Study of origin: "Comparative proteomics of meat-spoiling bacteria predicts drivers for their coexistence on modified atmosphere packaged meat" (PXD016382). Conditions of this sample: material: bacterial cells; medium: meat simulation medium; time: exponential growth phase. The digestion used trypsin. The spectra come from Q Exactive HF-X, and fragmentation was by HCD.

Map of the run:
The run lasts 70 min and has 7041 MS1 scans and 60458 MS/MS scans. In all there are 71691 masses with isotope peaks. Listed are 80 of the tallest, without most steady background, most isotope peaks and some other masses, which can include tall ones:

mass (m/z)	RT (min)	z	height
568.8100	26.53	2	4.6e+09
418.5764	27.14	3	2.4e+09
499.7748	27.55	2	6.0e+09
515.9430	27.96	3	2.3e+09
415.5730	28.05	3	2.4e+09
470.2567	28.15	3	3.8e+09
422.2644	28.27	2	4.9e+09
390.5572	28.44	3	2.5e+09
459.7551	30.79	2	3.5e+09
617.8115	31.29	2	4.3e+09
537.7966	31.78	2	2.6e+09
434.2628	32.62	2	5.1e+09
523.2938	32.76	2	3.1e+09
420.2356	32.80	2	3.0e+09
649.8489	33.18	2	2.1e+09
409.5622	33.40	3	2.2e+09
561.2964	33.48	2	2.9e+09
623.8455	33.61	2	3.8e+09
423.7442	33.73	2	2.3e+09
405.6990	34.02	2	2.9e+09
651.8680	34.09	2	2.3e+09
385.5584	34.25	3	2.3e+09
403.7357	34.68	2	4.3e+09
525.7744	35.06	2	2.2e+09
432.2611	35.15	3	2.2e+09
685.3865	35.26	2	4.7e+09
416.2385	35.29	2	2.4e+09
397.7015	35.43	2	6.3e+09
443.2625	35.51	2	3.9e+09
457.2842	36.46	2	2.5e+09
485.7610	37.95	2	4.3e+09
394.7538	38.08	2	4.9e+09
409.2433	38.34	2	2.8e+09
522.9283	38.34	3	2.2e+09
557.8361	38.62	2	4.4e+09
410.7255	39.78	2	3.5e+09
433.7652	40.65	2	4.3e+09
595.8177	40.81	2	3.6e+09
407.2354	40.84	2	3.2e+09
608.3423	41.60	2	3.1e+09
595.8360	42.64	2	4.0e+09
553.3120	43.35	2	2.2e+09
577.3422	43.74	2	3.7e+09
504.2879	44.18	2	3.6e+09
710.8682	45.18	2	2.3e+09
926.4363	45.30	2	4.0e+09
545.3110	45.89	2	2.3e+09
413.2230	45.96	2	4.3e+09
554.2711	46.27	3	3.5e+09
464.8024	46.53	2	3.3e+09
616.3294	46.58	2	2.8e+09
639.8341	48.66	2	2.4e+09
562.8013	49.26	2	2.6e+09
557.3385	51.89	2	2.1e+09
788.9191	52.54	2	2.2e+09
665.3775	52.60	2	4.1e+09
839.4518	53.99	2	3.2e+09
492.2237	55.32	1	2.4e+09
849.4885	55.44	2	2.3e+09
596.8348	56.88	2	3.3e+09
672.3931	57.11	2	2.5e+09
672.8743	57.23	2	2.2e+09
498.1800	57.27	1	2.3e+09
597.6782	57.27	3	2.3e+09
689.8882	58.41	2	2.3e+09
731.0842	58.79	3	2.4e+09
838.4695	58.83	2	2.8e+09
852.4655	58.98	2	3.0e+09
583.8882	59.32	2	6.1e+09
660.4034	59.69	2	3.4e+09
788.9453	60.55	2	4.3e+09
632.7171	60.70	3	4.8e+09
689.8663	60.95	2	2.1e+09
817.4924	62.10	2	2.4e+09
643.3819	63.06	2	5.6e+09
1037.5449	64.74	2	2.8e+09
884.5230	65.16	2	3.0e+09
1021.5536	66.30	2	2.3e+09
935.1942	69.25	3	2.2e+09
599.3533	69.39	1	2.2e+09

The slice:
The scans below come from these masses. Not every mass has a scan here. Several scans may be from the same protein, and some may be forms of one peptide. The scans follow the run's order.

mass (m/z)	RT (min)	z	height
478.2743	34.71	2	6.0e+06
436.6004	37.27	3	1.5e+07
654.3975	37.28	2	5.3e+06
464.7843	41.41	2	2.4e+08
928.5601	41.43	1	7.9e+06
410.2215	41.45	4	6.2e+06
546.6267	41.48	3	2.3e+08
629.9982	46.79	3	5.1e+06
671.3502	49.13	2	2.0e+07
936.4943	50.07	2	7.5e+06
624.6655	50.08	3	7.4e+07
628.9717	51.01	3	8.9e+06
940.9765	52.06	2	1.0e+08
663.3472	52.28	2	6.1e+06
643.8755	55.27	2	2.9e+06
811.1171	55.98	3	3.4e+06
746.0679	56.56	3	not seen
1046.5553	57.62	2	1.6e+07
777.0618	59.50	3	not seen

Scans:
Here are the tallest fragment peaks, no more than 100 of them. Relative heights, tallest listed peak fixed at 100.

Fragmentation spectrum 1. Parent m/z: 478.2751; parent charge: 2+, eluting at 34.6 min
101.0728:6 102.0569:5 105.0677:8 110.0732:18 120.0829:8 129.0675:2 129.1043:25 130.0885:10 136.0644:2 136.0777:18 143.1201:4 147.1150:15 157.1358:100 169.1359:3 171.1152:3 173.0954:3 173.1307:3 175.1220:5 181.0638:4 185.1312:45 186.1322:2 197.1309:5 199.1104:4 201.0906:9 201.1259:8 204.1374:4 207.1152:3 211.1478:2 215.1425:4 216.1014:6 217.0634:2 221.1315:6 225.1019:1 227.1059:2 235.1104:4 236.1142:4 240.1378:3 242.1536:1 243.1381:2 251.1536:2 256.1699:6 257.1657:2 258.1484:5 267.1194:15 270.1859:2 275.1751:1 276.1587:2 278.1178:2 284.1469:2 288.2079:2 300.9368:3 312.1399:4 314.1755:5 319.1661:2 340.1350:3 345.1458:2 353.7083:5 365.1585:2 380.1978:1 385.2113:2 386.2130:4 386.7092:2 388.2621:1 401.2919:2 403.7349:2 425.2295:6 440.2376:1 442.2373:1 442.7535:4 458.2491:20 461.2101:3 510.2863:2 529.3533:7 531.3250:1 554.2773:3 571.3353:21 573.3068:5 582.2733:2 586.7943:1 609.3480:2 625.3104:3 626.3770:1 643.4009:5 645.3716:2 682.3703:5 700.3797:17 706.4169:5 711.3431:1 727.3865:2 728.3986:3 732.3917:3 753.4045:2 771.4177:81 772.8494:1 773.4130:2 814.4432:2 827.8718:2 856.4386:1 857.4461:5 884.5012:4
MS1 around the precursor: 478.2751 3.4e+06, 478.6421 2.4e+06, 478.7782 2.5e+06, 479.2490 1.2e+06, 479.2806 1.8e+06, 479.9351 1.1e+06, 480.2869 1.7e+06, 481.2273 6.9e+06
Assigned peaks: -
First choice: no peptide assigned

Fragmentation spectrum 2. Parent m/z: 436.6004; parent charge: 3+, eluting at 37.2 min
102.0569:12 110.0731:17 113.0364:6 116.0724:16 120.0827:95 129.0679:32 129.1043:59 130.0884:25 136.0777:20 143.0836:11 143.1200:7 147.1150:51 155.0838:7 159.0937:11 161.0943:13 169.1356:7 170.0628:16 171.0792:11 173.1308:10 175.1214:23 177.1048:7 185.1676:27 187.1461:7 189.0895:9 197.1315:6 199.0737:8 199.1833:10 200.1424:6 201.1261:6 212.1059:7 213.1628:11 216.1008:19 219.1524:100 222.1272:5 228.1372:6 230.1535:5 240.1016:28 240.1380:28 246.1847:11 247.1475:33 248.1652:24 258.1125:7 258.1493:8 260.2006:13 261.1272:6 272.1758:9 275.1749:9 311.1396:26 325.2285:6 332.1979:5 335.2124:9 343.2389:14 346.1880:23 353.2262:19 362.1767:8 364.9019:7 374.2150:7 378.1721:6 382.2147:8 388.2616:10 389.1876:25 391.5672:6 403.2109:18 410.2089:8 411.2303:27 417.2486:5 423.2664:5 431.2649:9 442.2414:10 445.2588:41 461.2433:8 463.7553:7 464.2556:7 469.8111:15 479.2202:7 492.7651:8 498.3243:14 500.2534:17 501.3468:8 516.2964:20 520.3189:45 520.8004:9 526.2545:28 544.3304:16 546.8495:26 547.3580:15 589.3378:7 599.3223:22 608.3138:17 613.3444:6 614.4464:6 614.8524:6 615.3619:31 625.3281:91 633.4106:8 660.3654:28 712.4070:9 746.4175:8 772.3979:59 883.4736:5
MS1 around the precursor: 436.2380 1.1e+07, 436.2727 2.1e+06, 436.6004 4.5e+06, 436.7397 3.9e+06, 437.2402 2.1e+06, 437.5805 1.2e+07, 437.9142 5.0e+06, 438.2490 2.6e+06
Assigned peaks: y1 at 147.12, y2 at 246.18, y3 at 343.24, y9^2 at 469.81, y10^2 at 498.32, y11^2 at 546.85, y11^3 at 364.90, b2 at 216.10, y1-H2O at 129.10, y1-NH3 at 130.09, y3-H2O at 325.23, b2-NH3 at 199.07
First choice: TNPGPSALKVPVK
Est. probability: 0.90
Looks chimeric with: VFVDYTK/2 at m/z 436.24, with b2 at 247.15, y2 at 248.17, y3 at 411.23, b4 at 461.24, y4 at 526.25, y5 at 625.33, y6 at 772.40

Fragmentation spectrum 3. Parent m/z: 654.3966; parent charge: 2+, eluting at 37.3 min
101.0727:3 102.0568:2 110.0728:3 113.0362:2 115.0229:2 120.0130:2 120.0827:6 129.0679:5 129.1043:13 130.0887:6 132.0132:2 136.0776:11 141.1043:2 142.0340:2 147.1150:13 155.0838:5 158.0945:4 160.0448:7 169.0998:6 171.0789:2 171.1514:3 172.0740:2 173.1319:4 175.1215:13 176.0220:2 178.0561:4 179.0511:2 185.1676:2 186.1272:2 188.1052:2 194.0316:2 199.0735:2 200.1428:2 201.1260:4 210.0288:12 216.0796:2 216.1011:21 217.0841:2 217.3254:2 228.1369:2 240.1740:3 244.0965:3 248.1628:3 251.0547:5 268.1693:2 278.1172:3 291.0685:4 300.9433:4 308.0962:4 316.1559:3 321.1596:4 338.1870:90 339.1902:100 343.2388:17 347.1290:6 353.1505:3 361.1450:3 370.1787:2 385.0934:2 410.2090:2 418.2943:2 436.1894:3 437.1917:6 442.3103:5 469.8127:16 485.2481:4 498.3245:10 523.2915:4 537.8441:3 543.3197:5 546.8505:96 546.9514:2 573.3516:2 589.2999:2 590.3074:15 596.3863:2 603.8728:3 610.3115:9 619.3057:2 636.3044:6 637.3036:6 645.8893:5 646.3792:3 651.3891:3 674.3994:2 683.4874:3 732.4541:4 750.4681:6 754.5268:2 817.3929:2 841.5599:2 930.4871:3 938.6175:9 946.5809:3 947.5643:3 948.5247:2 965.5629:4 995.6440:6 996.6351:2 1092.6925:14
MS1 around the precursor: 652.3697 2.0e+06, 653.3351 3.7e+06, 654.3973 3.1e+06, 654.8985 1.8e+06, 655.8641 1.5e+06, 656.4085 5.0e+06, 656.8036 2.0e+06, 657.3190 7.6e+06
Same neutral mass as scan 2, at another charge and at about the same time. The peaks in common include that scan's b2, y1, y3, y9^2, y10^2 and y11^2.
Assigned peaks: y1 at 147.12, y3 at 343.24, y4 at 442.31, y6 at 683.49, y7 at 754.53, y8 at 841.56, y9 at 938.62, y9^2 at 469.81, y10 at 995.64, y10^2 at 498.32, y11 at 1092.69, y11^2 at 546.85, y12^2 at 603.87, b2 at 216.10, b4 at 370.18, b10 at 965.56, y1-H2O at 129.10, y1-NH3 at 130.09, y11-H2O^2 at 537.84, b2-NH3 at 199.07, b4-NH3 at 353.15, b10-NH3 at 948.52, b11-NH3^2 at 523.29, a2 at 188.11, prec-NH3^2 at 645.89, PGPSA internal at 410.21, PSALKV internal at 596.39
First choice: TNPGPSALKVPVK
Est. probability: 0.99

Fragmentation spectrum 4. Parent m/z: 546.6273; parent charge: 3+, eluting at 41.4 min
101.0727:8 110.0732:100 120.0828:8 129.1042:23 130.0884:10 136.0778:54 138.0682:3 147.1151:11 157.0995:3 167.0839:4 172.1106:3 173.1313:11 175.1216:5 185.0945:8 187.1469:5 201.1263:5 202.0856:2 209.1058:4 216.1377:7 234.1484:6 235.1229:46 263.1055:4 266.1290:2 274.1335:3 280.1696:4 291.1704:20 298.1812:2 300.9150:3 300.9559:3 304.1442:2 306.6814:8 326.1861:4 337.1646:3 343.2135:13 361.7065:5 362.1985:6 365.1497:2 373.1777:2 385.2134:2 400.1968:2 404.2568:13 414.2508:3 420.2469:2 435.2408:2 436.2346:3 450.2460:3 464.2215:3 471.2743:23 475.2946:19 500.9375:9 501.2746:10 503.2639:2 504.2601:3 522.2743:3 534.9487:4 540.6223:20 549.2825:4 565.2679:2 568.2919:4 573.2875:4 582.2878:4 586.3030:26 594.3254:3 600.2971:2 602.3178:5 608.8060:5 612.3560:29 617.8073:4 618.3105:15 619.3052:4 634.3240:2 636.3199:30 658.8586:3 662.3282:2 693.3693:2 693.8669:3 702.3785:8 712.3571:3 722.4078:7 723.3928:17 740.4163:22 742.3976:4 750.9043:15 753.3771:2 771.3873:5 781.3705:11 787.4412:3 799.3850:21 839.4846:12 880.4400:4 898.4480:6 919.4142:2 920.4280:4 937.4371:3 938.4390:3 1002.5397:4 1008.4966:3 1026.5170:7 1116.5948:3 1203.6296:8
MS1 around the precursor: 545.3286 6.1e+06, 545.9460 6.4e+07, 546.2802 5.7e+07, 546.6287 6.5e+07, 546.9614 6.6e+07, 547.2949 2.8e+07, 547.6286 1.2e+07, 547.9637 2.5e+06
Assigned peaks: y1 at 147.12, y2 at 234.15, y3 at 291.17, y4 at 404.26, y5 at 475.29, y6 at 612.36, y6^2 at 306.68, y7 at 740.42, y8 at 839.48, y8^2 at 420.25, y10 at 1116.59, y11 at 1203.63, y11^2 at 602.32, y12^2 at 658.86, y13^2 at 702.38, y14^2 at 750.90, y14^3 at 500.94, b2 at 235.12, b4 at 435.24, b5 at 522.27, b6 at 636.32, b7 at 799.39, b7^2 at 400.20, b8 at 898.45, b9 at 1026.52, b10^2 at 582.29, b11^2 at 617.81, y1-H2O at 129.10, y1-NH3 at 130.09, y2-H2O at 216.14, y7-H2O at 722.41, y7-NH3 at 723.39, y7-H2O^2 at 361.71, y7-NH3^2 at 362.20, y13-H2O^2 at 693.37, y13-NH3^2 at 693.87, y14-NH3^2 at 742.40, b3-H2O at 304.14, b5-H2O at 504.26, b6-H2O at 618.31, b7-H2O at 781.37, b8-H2O at 880.44, b9-H2O at 1008.50, b10-H2O^2 at 573.29, b11-H2O^2 at 608.81, a7 at 771.39, prec-H2O^3 at 540.62, PS-CO internal at 157.10, PS-H2O internal at 167.08, SI-CO internal at 173.13, PS internal at 185.09, SI internal at 201.13, SN internal at 202.09, HA internal at 209.11, QH internal at 266.13, PSI-H2O internal at 280.17, PSI internal at 298.18, QHA internal at 337.16, SNY internal at 365.15, PSIS internal at 385.21, VQHA internal at 436.23, SNYV internal at 464.22, PSISNY internal at 662.33, Q immonium at 101.07, H immonium at 110.07, Y immonium at 136.08, y14^3 iso1 at 501.27
First choice: HPSISNYVQHAIGSK
Est. probability: 0.99
Looks chimeric with: SKTGVDFDSLDGAPAR/3 at m/z 545.95, with y1 at 175.12, y3 at 343.21, y4 at 414.25, y5 at 471.27, y6 at 586.30, b9 at 937.44

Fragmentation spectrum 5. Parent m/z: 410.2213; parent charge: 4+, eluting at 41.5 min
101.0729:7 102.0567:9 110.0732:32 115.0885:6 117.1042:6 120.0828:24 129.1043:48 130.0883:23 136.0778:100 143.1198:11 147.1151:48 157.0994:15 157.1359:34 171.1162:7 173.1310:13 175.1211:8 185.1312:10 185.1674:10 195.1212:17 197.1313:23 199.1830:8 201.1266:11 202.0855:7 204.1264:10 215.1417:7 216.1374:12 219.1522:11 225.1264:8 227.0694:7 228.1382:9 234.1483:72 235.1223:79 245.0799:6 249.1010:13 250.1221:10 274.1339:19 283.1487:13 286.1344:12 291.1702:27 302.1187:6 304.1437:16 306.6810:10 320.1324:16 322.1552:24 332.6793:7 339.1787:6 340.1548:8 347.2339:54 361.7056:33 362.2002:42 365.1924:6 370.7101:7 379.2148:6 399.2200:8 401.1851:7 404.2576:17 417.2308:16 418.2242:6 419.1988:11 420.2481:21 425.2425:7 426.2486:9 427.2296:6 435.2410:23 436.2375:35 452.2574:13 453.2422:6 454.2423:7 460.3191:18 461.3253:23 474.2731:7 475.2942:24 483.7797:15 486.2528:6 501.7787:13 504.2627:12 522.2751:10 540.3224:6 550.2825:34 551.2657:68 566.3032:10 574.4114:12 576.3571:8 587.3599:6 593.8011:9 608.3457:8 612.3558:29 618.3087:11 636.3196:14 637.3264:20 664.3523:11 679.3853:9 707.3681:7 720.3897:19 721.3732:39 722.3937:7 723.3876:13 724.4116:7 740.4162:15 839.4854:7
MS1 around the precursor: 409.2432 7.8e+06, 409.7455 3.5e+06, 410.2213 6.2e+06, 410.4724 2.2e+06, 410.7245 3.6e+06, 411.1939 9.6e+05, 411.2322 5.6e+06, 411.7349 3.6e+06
Same neutral mass as scan 4, in a different charge state and at about the same time. Shared peaks include scan 4's y3, y4, y5, y6, y6^2, y7, y8 and y8^2.
Assigned peaks: y1 at 147.12, y2 at 234.15, y3 at 291.17, y4 at 404.26, y5 at 475.29, y6 at 612.36, y6^2 at 306.68, y7 at 740.42, y7^2 at 370.71, y8 at 839.49, y8^2 at 420.25, y9^2 at 501.78, b2 at 235.12, b3 at 322.16, b4 at 435.24, b5 at 522.28, b6 at 636.32, y1-H2O at 129.10, y1-NH3 at 130.09, y2-H2O at 216.14, y7-NH3 at 723.39, y7-H2O^2 at 361.71, y7-NH3^2 at 362.20, y10-NH3^2 at 550.28, y11-NH3^2 at 593.80, b3-H2O at 304.14, b4-H2O at 417.23, b5-H2O at 504.26, b6-H2O at 618.31, IG-CO internal at 143.12, AI-CO internal at 157.14, IG internal at 171.12, SI-CO internal at 173.13, AI internal at 185.13, SI internal at 201.13, SN internal at 202.09, VQ internal at 228.14, HAIG internal at 379.21, VQHA internal at 436.24, Q immonium at 101.07, H immonium at 110.07, Y immonium at 136.08
First choice: HPSISNYVQHAIGSK
Est. probability: 0.99

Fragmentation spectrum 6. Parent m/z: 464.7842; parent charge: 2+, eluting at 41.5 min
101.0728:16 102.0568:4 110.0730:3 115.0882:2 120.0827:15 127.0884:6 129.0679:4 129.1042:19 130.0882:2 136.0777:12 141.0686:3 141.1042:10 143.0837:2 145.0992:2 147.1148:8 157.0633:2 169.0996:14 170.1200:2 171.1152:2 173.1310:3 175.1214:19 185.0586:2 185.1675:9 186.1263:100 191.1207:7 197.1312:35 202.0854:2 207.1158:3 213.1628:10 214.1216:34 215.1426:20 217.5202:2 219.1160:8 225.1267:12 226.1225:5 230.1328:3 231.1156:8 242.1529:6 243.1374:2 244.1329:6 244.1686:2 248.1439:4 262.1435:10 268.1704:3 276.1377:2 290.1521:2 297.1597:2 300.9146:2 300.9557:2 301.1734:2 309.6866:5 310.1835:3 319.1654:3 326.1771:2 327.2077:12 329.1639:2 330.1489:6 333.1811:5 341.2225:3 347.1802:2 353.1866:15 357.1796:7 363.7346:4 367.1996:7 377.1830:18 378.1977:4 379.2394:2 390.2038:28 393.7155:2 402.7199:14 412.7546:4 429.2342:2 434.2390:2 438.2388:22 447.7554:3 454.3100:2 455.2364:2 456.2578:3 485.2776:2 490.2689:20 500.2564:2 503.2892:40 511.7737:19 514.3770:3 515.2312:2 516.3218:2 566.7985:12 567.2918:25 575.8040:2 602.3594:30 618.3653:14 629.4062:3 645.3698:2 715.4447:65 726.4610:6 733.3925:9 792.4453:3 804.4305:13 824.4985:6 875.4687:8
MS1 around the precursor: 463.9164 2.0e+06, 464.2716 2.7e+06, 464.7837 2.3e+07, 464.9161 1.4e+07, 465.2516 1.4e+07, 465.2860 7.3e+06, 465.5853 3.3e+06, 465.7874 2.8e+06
Assigned peaks: y1 at 147.11, y2 at 262.14, y3 at 333.18, y4 at 390.20, y5 at 503.29, y6 at 602.36, y7 at 715.44, b2 at 214.12, b3 at 327.21, y1-H2O at 129.10, y1-NH3 at 130.09, y2-H2O at 244.13, y5-H2O at 485.28, b3-NH3 at 310.18, a2 at 186.13, IGA internal at 242.15, VIGA internal at 341.22, IGAD internal at 357.18
First choice: NVLVIGADK
Est. probability: 0.99

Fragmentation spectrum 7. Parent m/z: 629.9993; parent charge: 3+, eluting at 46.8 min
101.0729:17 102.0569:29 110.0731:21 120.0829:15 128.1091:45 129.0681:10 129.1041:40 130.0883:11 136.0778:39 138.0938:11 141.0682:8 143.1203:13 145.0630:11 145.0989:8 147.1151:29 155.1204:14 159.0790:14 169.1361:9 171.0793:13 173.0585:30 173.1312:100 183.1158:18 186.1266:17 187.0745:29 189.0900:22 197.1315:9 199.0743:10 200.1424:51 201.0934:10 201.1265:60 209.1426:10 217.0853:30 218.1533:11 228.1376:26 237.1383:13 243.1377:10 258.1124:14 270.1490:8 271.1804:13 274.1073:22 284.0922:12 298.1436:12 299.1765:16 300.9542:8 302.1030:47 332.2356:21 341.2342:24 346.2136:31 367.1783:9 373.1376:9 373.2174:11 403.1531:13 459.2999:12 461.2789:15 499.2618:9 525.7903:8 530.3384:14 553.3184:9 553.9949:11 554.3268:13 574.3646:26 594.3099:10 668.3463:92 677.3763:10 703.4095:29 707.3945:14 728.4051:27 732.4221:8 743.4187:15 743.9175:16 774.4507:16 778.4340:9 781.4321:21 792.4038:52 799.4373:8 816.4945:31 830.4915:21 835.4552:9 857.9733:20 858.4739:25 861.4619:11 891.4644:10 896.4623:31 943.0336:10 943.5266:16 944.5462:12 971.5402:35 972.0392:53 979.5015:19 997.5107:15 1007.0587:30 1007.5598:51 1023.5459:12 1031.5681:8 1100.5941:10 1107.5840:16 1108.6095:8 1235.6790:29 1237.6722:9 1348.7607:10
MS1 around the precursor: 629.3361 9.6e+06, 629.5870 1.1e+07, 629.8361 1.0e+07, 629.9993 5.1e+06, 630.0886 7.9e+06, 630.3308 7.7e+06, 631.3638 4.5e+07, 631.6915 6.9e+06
Assigned peaks: y1 at 147.12, y2 at 218.15, y3^2 at 145.10, y4 at 346.21, y5 at 459.30, y6 at 530.34, y7 at 677.38, y8 at 792.40, b3 at 341.23, b5 at 553.32, b6 at 668.35, b7 at 781.43, b8 at 896.46, b9 at 997.51, b9^2 at 499.26, y1-H2O at 129.10, y1-NH3 at 130.09, y2-H2O at 200.14, y2-NH3 at 201.13, y3-H2O at 271.18, y8-CH4SO at 728.41, b9-H2O at 979.50
First choice: RIAPDDIDTVDM(+15.99)AIGAAK
Est. probability: 0.99
Looks chimeric with: VTDGEAGGITQHIGAYQLELEGKK/4 at m/z 629.34, with y3 at 332.24, y4 at 461.28, y5 at 574.36, y6 at 703.41, y7 at 816.49, y11 at 1235.68, y12 at 1348.76

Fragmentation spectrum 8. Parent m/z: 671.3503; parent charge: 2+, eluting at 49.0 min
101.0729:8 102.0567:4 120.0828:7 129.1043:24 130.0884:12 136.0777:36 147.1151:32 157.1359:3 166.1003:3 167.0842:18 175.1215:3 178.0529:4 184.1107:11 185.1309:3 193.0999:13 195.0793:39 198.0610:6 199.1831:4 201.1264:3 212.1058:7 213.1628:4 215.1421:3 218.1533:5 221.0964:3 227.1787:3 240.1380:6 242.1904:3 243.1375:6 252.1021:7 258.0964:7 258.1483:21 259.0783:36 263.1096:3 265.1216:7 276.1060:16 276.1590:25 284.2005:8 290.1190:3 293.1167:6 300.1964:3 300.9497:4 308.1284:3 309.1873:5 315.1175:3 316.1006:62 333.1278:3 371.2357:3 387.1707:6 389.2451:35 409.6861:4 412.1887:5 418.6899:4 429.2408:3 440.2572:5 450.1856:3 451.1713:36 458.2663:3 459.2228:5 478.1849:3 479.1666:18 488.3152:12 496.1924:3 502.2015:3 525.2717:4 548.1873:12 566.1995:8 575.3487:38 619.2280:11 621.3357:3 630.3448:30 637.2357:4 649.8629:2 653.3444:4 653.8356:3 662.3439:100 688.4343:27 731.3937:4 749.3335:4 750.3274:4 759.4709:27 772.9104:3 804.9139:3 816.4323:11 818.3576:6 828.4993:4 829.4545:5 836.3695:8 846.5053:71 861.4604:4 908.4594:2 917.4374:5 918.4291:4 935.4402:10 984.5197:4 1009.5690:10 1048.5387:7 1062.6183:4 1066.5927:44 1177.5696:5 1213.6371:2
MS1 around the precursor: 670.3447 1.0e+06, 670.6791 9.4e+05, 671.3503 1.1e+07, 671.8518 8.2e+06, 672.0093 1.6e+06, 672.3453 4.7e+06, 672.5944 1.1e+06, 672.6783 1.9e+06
Assigned peaks: y1 at 147.12, y2 at 276.16, y3 at 389.25, y4 at 488.32, y5 at 575.35, y6 at 688.43, y7 at 759.47, y8 at 846.51, y9 at 1009.57, y10 at 1066.59, y11 at 1213.64, b2 at 276.11, b3 at 333.13, b4 at 496.19, y1-H2O at 129.10, y1-NH3 at 130.09, y2-H2O at 258.15, y3-H2O at 371.24, y8-H2O at 828.50, b2-CH4SO at 212.11, b2-H2O at 258.10, b2-NH3 at 259.08, b3-H2O at 315.12, b3-NH3 at 316.10, b4-H2O at 478.18, b4-NH3 at 479.17, b5-NH3 at 566.20, b6-NH3 at 637.24, b7-H2O at 749.33, b7-NH3 at 750.33, b8-H2O at 836.37, b9-H2O at 935.44, b11-H2O at 1177.57, a1 at 101.07, prec-H2O^2 at 662.34, AL-CO internal at 157.14, AL internal at 185.13, GY-CO internal at 193.10, LS internal at 201.13, VL internal at 213.16, LE-CO internal at 215.14, GY internal at 221.10, LE internal at 243.14, GYS-H2O internal at 290.12, LSV internal at 300.20, GYS internal at 308.13, SVLE internal at 429.24, E immonium at 102.06, Y immonium at 136.08
First choice: QM(+15.99)GYSALSVLEK
Est. probability: 0.99

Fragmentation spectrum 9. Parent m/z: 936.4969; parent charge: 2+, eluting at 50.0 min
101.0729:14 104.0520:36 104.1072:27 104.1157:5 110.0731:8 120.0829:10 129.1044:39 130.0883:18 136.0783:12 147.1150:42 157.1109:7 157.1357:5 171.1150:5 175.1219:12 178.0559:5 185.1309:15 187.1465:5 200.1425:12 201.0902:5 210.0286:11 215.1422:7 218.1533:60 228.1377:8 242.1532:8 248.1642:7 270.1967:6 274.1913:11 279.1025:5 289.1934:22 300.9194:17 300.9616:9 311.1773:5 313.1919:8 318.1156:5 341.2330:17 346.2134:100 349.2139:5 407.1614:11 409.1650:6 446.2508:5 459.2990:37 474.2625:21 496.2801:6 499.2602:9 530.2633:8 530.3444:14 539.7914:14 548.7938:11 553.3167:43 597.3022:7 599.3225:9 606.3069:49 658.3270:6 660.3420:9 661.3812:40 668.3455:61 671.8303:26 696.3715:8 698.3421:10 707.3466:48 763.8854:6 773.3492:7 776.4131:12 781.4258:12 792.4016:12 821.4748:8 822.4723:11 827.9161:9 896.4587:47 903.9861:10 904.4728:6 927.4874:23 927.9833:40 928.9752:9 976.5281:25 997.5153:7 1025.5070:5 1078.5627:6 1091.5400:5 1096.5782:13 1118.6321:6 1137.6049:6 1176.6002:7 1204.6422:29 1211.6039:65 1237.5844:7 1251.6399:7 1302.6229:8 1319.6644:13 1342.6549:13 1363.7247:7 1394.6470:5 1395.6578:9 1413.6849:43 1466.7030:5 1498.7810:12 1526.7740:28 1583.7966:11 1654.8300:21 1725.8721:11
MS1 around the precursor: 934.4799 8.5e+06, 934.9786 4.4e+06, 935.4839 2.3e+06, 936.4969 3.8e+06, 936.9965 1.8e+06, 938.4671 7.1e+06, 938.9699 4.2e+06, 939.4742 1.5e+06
Compared with scan 7, the neutral mass is about 16.00 Da lighter. Recurring here: scan 7's b7, b8, b9, b9^2, y1, y2, y4 and y5. Moved by the same mass: scan 7's y7 to 661.38, y8 to 776.41.
Assigned peaks: y1 at 147.12, y2 at 218.15, y3 at 289.19, y4 at 346.21, y5 at 459.30, y7 at 661.38, y8 at 776.41, y10 at 976.53, y12 at 1204.64, y13 at 1319.66, y13^2 at 660.34, b2 at 270.20, b3 at 341.23, b5 at 553.32, b6 at 668.35, b7 at 781.43, b8 at 896.46, b9 at 997.52, b9^2 at 499.26, b10 at 1096.58, b10^2 at 548.79, b11 at 1211.60, b11^2 at 606.31, b12 at 1342.65, b12^2 at 671.83, b13 at 1413.68, b13^2 at 707.35, b14 at 1526.77, b14^2 at 763.89, b15 at 1583.80, b15^2 at 792.40, b16 at 1654.83, b16^2 at 827.92, b17 at 1725.87, y1-H2O at 129.10, y1-NH3 at 130.09, y2-H2O at 200.14, b10-H2O at 1078.56, b10-H2O^2 at 539.79, b11-H2O^2 at 597.30, b13-H2O^2 at 698.34, a14 at 1498.78, prec-H2O^2 at 927.49, prec-NH3^2 at 927.98, IA-CO internal at 157.14, IG internal at 171.12, IA internal at 185.13, AIG internal at 242.15, AIGA internal at 313.19, DMA internal at 318.12, M immonium at 104.05
First choice: RIAPDDIDTVDMAIGAAK
Est. probability: 0.99

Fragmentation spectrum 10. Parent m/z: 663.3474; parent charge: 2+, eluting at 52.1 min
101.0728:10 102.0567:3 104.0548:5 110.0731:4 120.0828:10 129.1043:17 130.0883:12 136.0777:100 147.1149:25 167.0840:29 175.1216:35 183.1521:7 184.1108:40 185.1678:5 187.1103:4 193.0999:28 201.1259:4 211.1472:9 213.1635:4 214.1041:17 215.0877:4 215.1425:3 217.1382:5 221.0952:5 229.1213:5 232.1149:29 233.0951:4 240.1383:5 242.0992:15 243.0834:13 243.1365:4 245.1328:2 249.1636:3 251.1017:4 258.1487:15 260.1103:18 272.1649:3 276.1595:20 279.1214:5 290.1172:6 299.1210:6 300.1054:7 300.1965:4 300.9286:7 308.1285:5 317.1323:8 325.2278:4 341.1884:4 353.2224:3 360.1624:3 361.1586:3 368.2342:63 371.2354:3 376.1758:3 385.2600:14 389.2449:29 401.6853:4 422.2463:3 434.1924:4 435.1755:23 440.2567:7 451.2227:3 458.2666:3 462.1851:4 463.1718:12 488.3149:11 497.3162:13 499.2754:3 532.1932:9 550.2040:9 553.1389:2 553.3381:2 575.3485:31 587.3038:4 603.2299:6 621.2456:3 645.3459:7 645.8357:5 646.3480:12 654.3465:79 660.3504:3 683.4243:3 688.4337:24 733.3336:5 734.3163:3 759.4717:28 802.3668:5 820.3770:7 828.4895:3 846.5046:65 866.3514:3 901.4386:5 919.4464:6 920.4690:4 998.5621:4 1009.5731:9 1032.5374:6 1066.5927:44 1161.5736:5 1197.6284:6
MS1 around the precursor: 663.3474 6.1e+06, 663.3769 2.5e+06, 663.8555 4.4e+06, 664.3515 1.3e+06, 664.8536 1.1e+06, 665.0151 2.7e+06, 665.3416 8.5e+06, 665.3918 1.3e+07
Against scan 8, the neutral mass is about 16.01 Da lighter. Shared peaks include scan 8's y3, y4, y5, y6, y7, y8, y9 and y10. Moved by the same mass: scan 8's y11 to 1197.63.
Assigned peaks: y1 at 147.11, y2 at 276.16, y3 at 389.24, y4 at 488.31, y5 at 575.35, y6 at 688.43, y7 at 759.47, y8 at 846.50, y9 at 1009.57, y10 at 1066.59, y11 at 1197.63, b2 at 260.11, b3 at 317.13, y1-H2O at 129.10, y1-NH3 at 130.09, y2-H2O at 258.15, y3-H2O at 371.24, y8-H2O at 828.49, b2-H2O at 242.10, b2-NH3 at 243.08, b3-H2O at 299.12, b3-NH3 at 300.11, b4-H2O at 462.19, b4-NH3 at 463.17, b5-NH3 at 550.20, b6-NH3 at 621.25, b8-H2O at 820.38, b9-H2O at 919.45, b10-H2O at 1032.54, b11-H2O at 1161.57, a1 at 101.07, a2 at 232.11, prec-H2O^2 at 654.35, VL-CO internal at 185.17, SV internal at 187.11, GY-CO internal at 193.10, LS internal at 201.13, VL internal at 213.16, LE-CO internal at 215.14, GY internal at 221.10, LE internal at 243.14, SAL internal at 272.16, GYS-H2O internal at 290.12, LSV internal at 300.20, GYS internal at 308.13, E immonium at 102.06, M immonium at 104.05, Y immonium at 136.08
First choice: QMGYSALSVLEK
Est. probability: 0.90

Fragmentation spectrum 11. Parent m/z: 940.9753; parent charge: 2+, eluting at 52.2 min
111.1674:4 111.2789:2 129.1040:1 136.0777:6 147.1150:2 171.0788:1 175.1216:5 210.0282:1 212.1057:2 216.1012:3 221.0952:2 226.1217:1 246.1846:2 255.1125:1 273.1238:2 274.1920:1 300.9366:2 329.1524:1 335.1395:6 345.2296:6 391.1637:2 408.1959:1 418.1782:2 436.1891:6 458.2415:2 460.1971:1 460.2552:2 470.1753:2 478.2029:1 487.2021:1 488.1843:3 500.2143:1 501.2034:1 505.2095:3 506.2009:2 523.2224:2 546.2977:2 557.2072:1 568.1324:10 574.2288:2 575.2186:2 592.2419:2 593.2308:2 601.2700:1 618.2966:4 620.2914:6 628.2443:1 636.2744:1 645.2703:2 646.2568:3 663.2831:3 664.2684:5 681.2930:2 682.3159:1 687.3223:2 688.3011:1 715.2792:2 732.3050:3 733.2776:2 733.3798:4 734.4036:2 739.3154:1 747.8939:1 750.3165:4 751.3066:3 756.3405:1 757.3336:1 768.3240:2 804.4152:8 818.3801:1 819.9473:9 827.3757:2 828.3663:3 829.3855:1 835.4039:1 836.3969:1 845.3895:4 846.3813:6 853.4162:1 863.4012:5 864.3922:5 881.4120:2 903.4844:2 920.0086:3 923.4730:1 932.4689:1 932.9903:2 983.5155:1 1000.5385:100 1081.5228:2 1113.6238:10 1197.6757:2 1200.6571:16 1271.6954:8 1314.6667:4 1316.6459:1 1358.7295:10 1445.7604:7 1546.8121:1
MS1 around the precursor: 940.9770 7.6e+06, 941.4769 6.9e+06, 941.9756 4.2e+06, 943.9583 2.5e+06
Assigned peaks: y1 at 175.12, y2 at 274.19, y3 at 345.23, y4 at 460.26, y5 at 620.29, y6 at 733.38, y7 at 804.42, y8 at 903.48, y9 at 1000.54, y10 at 1113.62, y11 at 1200.66, y12 at 1271.70, y13 at 1358.73, y14 at 1445.76, y15 at 1546.81, b2 at 221.10, b3 at 335.14, b4 at 436.19, b5 at 523.22, b7 at 681.29, b8 at 768.32, b9 at 881.41, y9-NH3 at 983.52, b4-H2O at 418.18, b5-H2O at 505.21, b6-H2O at 592.24, b6-NH3 at 593.23, b7-H2O at 663.28, b7-NH3 at 664.27, b8-H2O at 750.32, b8-NH3 at 751.31, b9-H2O at 863.40, b9-NH3 at 864.39, a4 at 408.20, a9 at 853.42, prec-NH3^2 at 932.47, NT internal at 216.10, GNT-H2O internal at 255.11, GNT internal at 273.12, Y immonium at 136.08
First choice: YGNTSSASIPVALC(+57.02)DAVR
Est. probability: 0.99

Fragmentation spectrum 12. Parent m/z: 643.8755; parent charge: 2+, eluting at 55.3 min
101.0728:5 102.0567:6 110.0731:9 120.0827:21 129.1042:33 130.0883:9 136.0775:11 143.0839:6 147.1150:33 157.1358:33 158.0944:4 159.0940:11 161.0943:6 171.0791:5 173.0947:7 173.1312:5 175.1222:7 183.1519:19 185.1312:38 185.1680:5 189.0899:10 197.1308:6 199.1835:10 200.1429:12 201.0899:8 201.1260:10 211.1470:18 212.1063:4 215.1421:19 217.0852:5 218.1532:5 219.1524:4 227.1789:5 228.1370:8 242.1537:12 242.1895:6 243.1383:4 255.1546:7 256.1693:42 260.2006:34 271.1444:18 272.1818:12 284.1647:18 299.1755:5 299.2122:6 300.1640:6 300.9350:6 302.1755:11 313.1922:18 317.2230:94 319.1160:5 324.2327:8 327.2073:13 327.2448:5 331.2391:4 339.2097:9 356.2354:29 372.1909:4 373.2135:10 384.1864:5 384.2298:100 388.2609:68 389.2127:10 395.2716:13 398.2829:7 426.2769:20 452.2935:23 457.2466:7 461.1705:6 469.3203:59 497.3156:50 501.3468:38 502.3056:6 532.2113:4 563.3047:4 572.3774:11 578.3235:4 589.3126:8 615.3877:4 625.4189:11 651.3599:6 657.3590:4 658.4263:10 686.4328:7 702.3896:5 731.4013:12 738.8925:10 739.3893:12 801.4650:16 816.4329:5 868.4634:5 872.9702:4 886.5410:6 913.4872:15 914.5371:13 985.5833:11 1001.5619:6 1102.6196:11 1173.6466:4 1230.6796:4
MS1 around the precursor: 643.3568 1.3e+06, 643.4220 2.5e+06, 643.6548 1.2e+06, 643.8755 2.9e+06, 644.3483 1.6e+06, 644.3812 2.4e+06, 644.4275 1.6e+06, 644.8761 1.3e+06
Assigned peaks: y1 at 147.12, y2 at 260.20, y3 at 331.24, y6 at 658.43, y8 at 886.54, y9 at 1001.56, y10 at 1102.62, y11 at 1173.65, b2 at 185.13, y1-H2O at 129.10, y1-NH3 at 130.09, y2-H2O at 242.19, y11-H2O^2 at 578.32, a2 at 157.14
First choice: LATDDIVDIAIK
Est. probability: 0.90
Looks chimeric with: TSLAIDAIINQK/2 at m/z 643.88, with b2 at 189.09, b3 at 302.18, b4 at 373.21, y4 at 502.31, y5 at 615.39, y6 at 686.43, y9 at 985.58

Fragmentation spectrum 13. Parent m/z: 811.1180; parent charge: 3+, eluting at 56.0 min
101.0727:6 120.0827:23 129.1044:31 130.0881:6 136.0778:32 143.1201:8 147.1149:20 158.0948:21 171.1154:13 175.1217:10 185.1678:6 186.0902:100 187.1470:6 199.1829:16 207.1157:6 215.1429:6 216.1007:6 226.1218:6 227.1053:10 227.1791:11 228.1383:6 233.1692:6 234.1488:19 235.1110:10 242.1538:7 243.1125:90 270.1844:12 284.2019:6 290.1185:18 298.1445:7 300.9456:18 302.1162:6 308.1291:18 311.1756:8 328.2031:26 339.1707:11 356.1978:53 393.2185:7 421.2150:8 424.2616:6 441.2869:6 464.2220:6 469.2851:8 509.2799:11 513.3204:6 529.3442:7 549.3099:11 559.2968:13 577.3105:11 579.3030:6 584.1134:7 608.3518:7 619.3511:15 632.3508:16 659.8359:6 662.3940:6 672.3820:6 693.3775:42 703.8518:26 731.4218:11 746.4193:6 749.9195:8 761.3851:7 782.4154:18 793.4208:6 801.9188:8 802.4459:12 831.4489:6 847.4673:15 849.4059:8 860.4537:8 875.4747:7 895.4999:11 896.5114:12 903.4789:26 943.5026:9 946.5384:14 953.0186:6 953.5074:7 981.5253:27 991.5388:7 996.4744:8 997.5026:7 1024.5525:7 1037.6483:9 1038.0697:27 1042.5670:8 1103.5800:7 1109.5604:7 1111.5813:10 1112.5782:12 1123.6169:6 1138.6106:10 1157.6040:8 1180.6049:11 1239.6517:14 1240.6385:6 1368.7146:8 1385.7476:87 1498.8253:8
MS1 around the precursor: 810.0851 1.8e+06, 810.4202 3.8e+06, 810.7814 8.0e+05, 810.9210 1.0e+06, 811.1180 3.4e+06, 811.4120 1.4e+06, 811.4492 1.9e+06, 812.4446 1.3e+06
Assigned peaks: y1 at 147.11, y6 at 746.42, y7 at 847.47, y8 at 946.54, y12 at 1385.75, y12^2 at 693.38, y13 at 1498.83, y13^2 at 749.92, y14^2 at 831.45, y16^2 at 903.48, y17^2 at 953.02, y18^2 at 981.53, y19^2 at 1038.07, b2 at 186.09, b3 at 243.11, b4 at 356.20, b5 at 469.29, y1-H2O at 129.10, y1-NH3 at 130.09, y12-NH3 at 1368.71, b4-NH3 at 339.17, b6-NH3 at 509.28, b7-NH3 at 608.35, b13-H2O at 1239.65, b13-NH3 at 1240.64, a2 at 158.09, a4 at 328.20, a5 at 441.29, GI-CO internal at 143.12, GI internal at 171.12, IL-CO internal at 199.18, TN internal at 216.10, IL internal at 227.18, NI internal at 228.14, AGI internal at 242.15, LGV internal at 270.18, GIL internal at 284.20, GSY-H2O internal at 290.12, GSY internal at 308.13, GSYI internal at 421.22, Y immonium at 136.08
First choice: NAGILGVGSYIPDNIVTNKDLEK as its M+1 isotope
Est. probability: 0.99

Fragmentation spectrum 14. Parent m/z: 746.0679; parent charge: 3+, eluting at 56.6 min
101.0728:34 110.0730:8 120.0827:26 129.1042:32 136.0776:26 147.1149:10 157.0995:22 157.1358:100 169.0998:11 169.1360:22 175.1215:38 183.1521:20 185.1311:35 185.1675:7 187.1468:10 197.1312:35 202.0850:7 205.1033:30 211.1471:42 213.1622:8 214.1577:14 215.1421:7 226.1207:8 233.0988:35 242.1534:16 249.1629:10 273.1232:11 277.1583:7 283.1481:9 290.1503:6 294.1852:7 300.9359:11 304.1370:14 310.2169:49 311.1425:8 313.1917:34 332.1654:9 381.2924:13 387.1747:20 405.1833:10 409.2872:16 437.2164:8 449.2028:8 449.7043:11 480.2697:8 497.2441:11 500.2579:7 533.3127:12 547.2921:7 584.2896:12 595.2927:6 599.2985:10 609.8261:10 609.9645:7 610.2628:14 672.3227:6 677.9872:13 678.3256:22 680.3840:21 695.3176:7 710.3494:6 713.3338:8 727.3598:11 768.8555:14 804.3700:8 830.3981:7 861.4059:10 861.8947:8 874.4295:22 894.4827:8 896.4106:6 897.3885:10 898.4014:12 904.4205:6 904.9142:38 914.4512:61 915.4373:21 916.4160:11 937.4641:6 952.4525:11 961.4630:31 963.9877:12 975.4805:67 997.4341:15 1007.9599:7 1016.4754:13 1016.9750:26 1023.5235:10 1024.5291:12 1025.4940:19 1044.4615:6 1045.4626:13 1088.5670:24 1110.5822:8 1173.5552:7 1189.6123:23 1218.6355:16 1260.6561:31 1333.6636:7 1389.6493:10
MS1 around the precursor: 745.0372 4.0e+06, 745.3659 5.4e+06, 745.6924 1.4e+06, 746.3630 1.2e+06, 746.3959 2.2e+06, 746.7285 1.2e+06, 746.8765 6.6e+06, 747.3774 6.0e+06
Assigned peaks: y1 at 147.11, y2 at 294.19, y3 at 480.27, y4 at 595.29, y10 at 1218.64, y10^2 at 609.83, y11 at 1333.66, y13^2 at 830.40, y15^2 at 914.45, y16^2 at 963.99, b2 at 197.13, b3 at 310.22, b4 at 409.29, y1-H2O at 129.10, y2-NH3 at 277.16, a2 at 169.14, a4 at 381.29, Q immonium at 101.07, F immonium at 120.08, Y immonium at 136.08
First choice: VPIVPAYYDGPQNVKDWFK
Est. probability: 0.99
Looks chimeric with: TMATITFQNYFR/2 at m/z 746.88, with y1 at 175.12, b2 at 233.10, b3 at 304.14, b4 at 405.18, y4 at 599.30, y5 at 727.36, y6 at 874.43, y7 at 975.48, y8 at 1088.57, y9 at 1189.61, y10 at 1260.66

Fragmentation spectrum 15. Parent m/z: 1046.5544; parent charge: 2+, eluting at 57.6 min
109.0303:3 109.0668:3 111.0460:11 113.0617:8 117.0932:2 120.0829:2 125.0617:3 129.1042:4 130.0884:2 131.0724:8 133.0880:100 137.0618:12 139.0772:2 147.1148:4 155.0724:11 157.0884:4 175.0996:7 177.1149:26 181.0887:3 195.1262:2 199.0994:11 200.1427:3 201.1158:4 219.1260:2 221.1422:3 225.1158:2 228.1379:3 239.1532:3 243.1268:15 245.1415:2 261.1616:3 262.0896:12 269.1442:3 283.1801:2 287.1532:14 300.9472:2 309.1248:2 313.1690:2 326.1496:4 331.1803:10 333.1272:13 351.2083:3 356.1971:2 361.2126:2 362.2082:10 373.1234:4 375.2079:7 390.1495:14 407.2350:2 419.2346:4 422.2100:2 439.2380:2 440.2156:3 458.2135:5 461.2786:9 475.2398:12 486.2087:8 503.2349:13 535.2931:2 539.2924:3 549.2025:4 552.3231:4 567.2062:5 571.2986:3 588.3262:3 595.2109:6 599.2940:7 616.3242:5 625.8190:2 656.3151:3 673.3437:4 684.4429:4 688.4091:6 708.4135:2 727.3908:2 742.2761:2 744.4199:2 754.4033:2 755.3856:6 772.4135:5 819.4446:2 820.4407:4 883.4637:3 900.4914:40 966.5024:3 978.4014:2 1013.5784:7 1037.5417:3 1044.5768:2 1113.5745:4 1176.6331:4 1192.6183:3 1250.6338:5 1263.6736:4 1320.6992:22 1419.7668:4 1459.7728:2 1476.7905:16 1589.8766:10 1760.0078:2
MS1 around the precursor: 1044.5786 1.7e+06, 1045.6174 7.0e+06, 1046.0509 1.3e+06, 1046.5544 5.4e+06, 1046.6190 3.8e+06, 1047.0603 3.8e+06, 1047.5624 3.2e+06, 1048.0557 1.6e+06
Assigned peaks: y1 at 147.11, y2 at 261.16, y3 at 362.21, y4 at 461.28, y6 at 688.41, y8 at 900.49, y9 at 1013.58, y10 at 1176.63, y11 at 1263.67, y12 at 1320.70, y13 at 1419.77, y14 at 1476.79, y15 at 1589.88, b2 at 262.09, b3 at 333.13, b4 at 390.15, b5 at 503.23, b6 at 616.32, b7 at 673.34, b8 at 772.41, b12 at 1192.62, y1-H2O at 129.10, y1-NH3 at 130.09, y8-NH3 at 883.46, y14-NH3 at 1459.77, b4-CH4SO at 326.15, b4-NH3 at 373.12, b5-CH4SO at 439.24, b5-NH3 at 486.21, b6-CH4SO at 552.32, b6-NH3 at 599.29, b7-NH3 at 656.32, b8-CH4SO at 708.41, b8-H2O at 754.40, b8-NH3 at 755.39, a5 at 475.24, a6 at 588.33, a8 at 744.42, prec-H2O^2 at 1037.54, NAGI internal at 356.20, PDNIV internal at 539.29
First choice: M(+15.99)NAGILGVGSYIPDNIVTNK
Est. probability: 0.99

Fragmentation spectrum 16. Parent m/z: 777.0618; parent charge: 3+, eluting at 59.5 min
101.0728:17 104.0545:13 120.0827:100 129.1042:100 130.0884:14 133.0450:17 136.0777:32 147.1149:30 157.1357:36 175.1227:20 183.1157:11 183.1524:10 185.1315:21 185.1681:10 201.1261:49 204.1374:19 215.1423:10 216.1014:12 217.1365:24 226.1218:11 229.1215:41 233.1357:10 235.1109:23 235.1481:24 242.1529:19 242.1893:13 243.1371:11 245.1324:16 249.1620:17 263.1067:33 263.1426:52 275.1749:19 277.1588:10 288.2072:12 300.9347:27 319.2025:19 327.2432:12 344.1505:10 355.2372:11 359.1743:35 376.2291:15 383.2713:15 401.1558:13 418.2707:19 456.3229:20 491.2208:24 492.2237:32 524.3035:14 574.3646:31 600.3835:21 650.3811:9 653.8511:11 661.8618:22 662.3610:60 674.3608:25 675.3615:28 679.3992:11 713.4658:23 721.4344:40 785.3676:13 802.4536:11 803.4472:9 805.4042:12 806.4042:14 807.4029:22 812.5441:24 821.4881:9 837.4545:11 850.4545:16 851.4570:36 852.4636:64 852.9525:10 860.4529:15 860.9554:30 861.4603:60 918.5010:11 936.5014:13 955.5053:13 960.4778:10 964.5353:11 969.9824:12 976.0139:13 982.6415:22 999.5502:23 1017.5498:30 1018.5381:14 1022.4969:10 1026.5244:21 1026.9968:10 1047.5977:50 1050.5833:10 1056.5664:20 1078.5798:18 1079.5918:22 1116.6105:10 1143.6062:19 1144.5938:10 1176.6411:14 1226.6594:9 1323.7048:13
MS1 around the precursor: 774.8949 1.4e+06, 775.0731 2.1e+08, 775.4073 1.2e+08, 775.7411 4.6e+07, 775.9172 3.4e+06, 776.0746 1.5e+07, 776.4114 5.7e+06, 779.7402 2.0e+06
Assigned peaks: y1 at 147.11, y3 at 319.20, y4 at 418.27, y6 at 574.36, y7 at 721.43, y8 at 852.46, y9 at 999.55, y10 at 1056.57, y11 at 1143.61, b2 at 242.19, b9 at 955.51, y1-H2O at 129.10, y1-NH3 at 130.09, y2-NH3 at 201.13, PGMD internal at 401.16, M immonium at 104.05, F immonium at 120.08, C(cam) immonium at 133.05
First choice: KIPGMDLEAAC(+57.02)SGFMFGVVTAK
Est. probability: 0.99
Looks chimeric with: VYIEPISLEFVSR/2 at m/z 776.44, with y1 at 175.12, b2 at 263.14, b3 at 376.23, y7 at 837.45, y9 at 1047.60, y10 at 1176.64

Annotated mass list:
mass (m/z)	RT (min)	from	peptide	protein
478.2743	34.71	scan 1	unknown	-
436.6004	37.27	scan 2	TNPGPSALKVPVK	plsC
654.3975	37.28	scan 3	TNPGPSALKVPVK	plsC
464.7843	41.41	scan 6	NVLVIGADK	fabH
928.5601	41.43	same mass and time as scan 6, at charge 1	NVLVIGADK	fabH
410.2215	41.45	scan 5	HPSISNYVQHAIGSK	fabH
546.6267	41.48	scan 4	HPSISNYVQHAIGSK	fabH
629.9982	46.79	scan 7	RIAPDDIDTVDM(+15.99)AIGAAK	fabH
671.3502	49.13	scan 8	QM(+15.99)GYSALSVLEK	fabH
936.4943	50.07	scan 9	RIAPDDIDTVDMAIGAAK	fabH
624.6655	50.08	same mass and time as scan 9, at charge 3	RIAPDDIDTVDMAIGAAK	fabH
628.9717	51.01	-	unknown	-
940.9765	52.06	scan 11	YGNTSSASIPVALC(+57.02)DAVR	fabH
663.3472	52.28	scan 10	QMGYSALSVLEK	fabH
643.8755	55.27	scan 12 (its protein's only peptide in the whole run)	LATDDIVDIAIK	Amidohydrolase/deacetylase family metallohydrolase (A0A1D2L5I9) (rests on one peptide)
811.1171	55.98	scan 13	NAGILGVGSYIPDNIVTNKDLEK as its M+1 isotope	fabH
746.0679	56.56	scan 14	VPIVPAYYDGPQNVKDWFK	plsC
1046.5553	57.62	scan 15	M(+15.99)NAGILGVGSYIPDNIVTNK	fabH
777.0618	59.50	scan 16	KIPGMDLEAAC(+57.02)SGFMFGVVTAK	fabH

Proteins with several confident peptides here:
- Scans 2, 3 and 14: 2 peptides of 1-acyl-sn-glycerol-3-phosphate acyltransferase (plsC, A0A1D2KTF0). These scans cover residues 87-99 and 135-153 of its 201 residues.
- Scans 4, 5, 6, 7, 8, 9, 10, 11, 13, 15 and 16: 8 peptides of Beta-ketoacyl-[acyl-carrier-protein] synthase III (fabH, A0A1D2KCR8). These scans cover residues 1-24, 43-60, 87-123, 133-141, 212-223 and 265-282 of its 312 residues.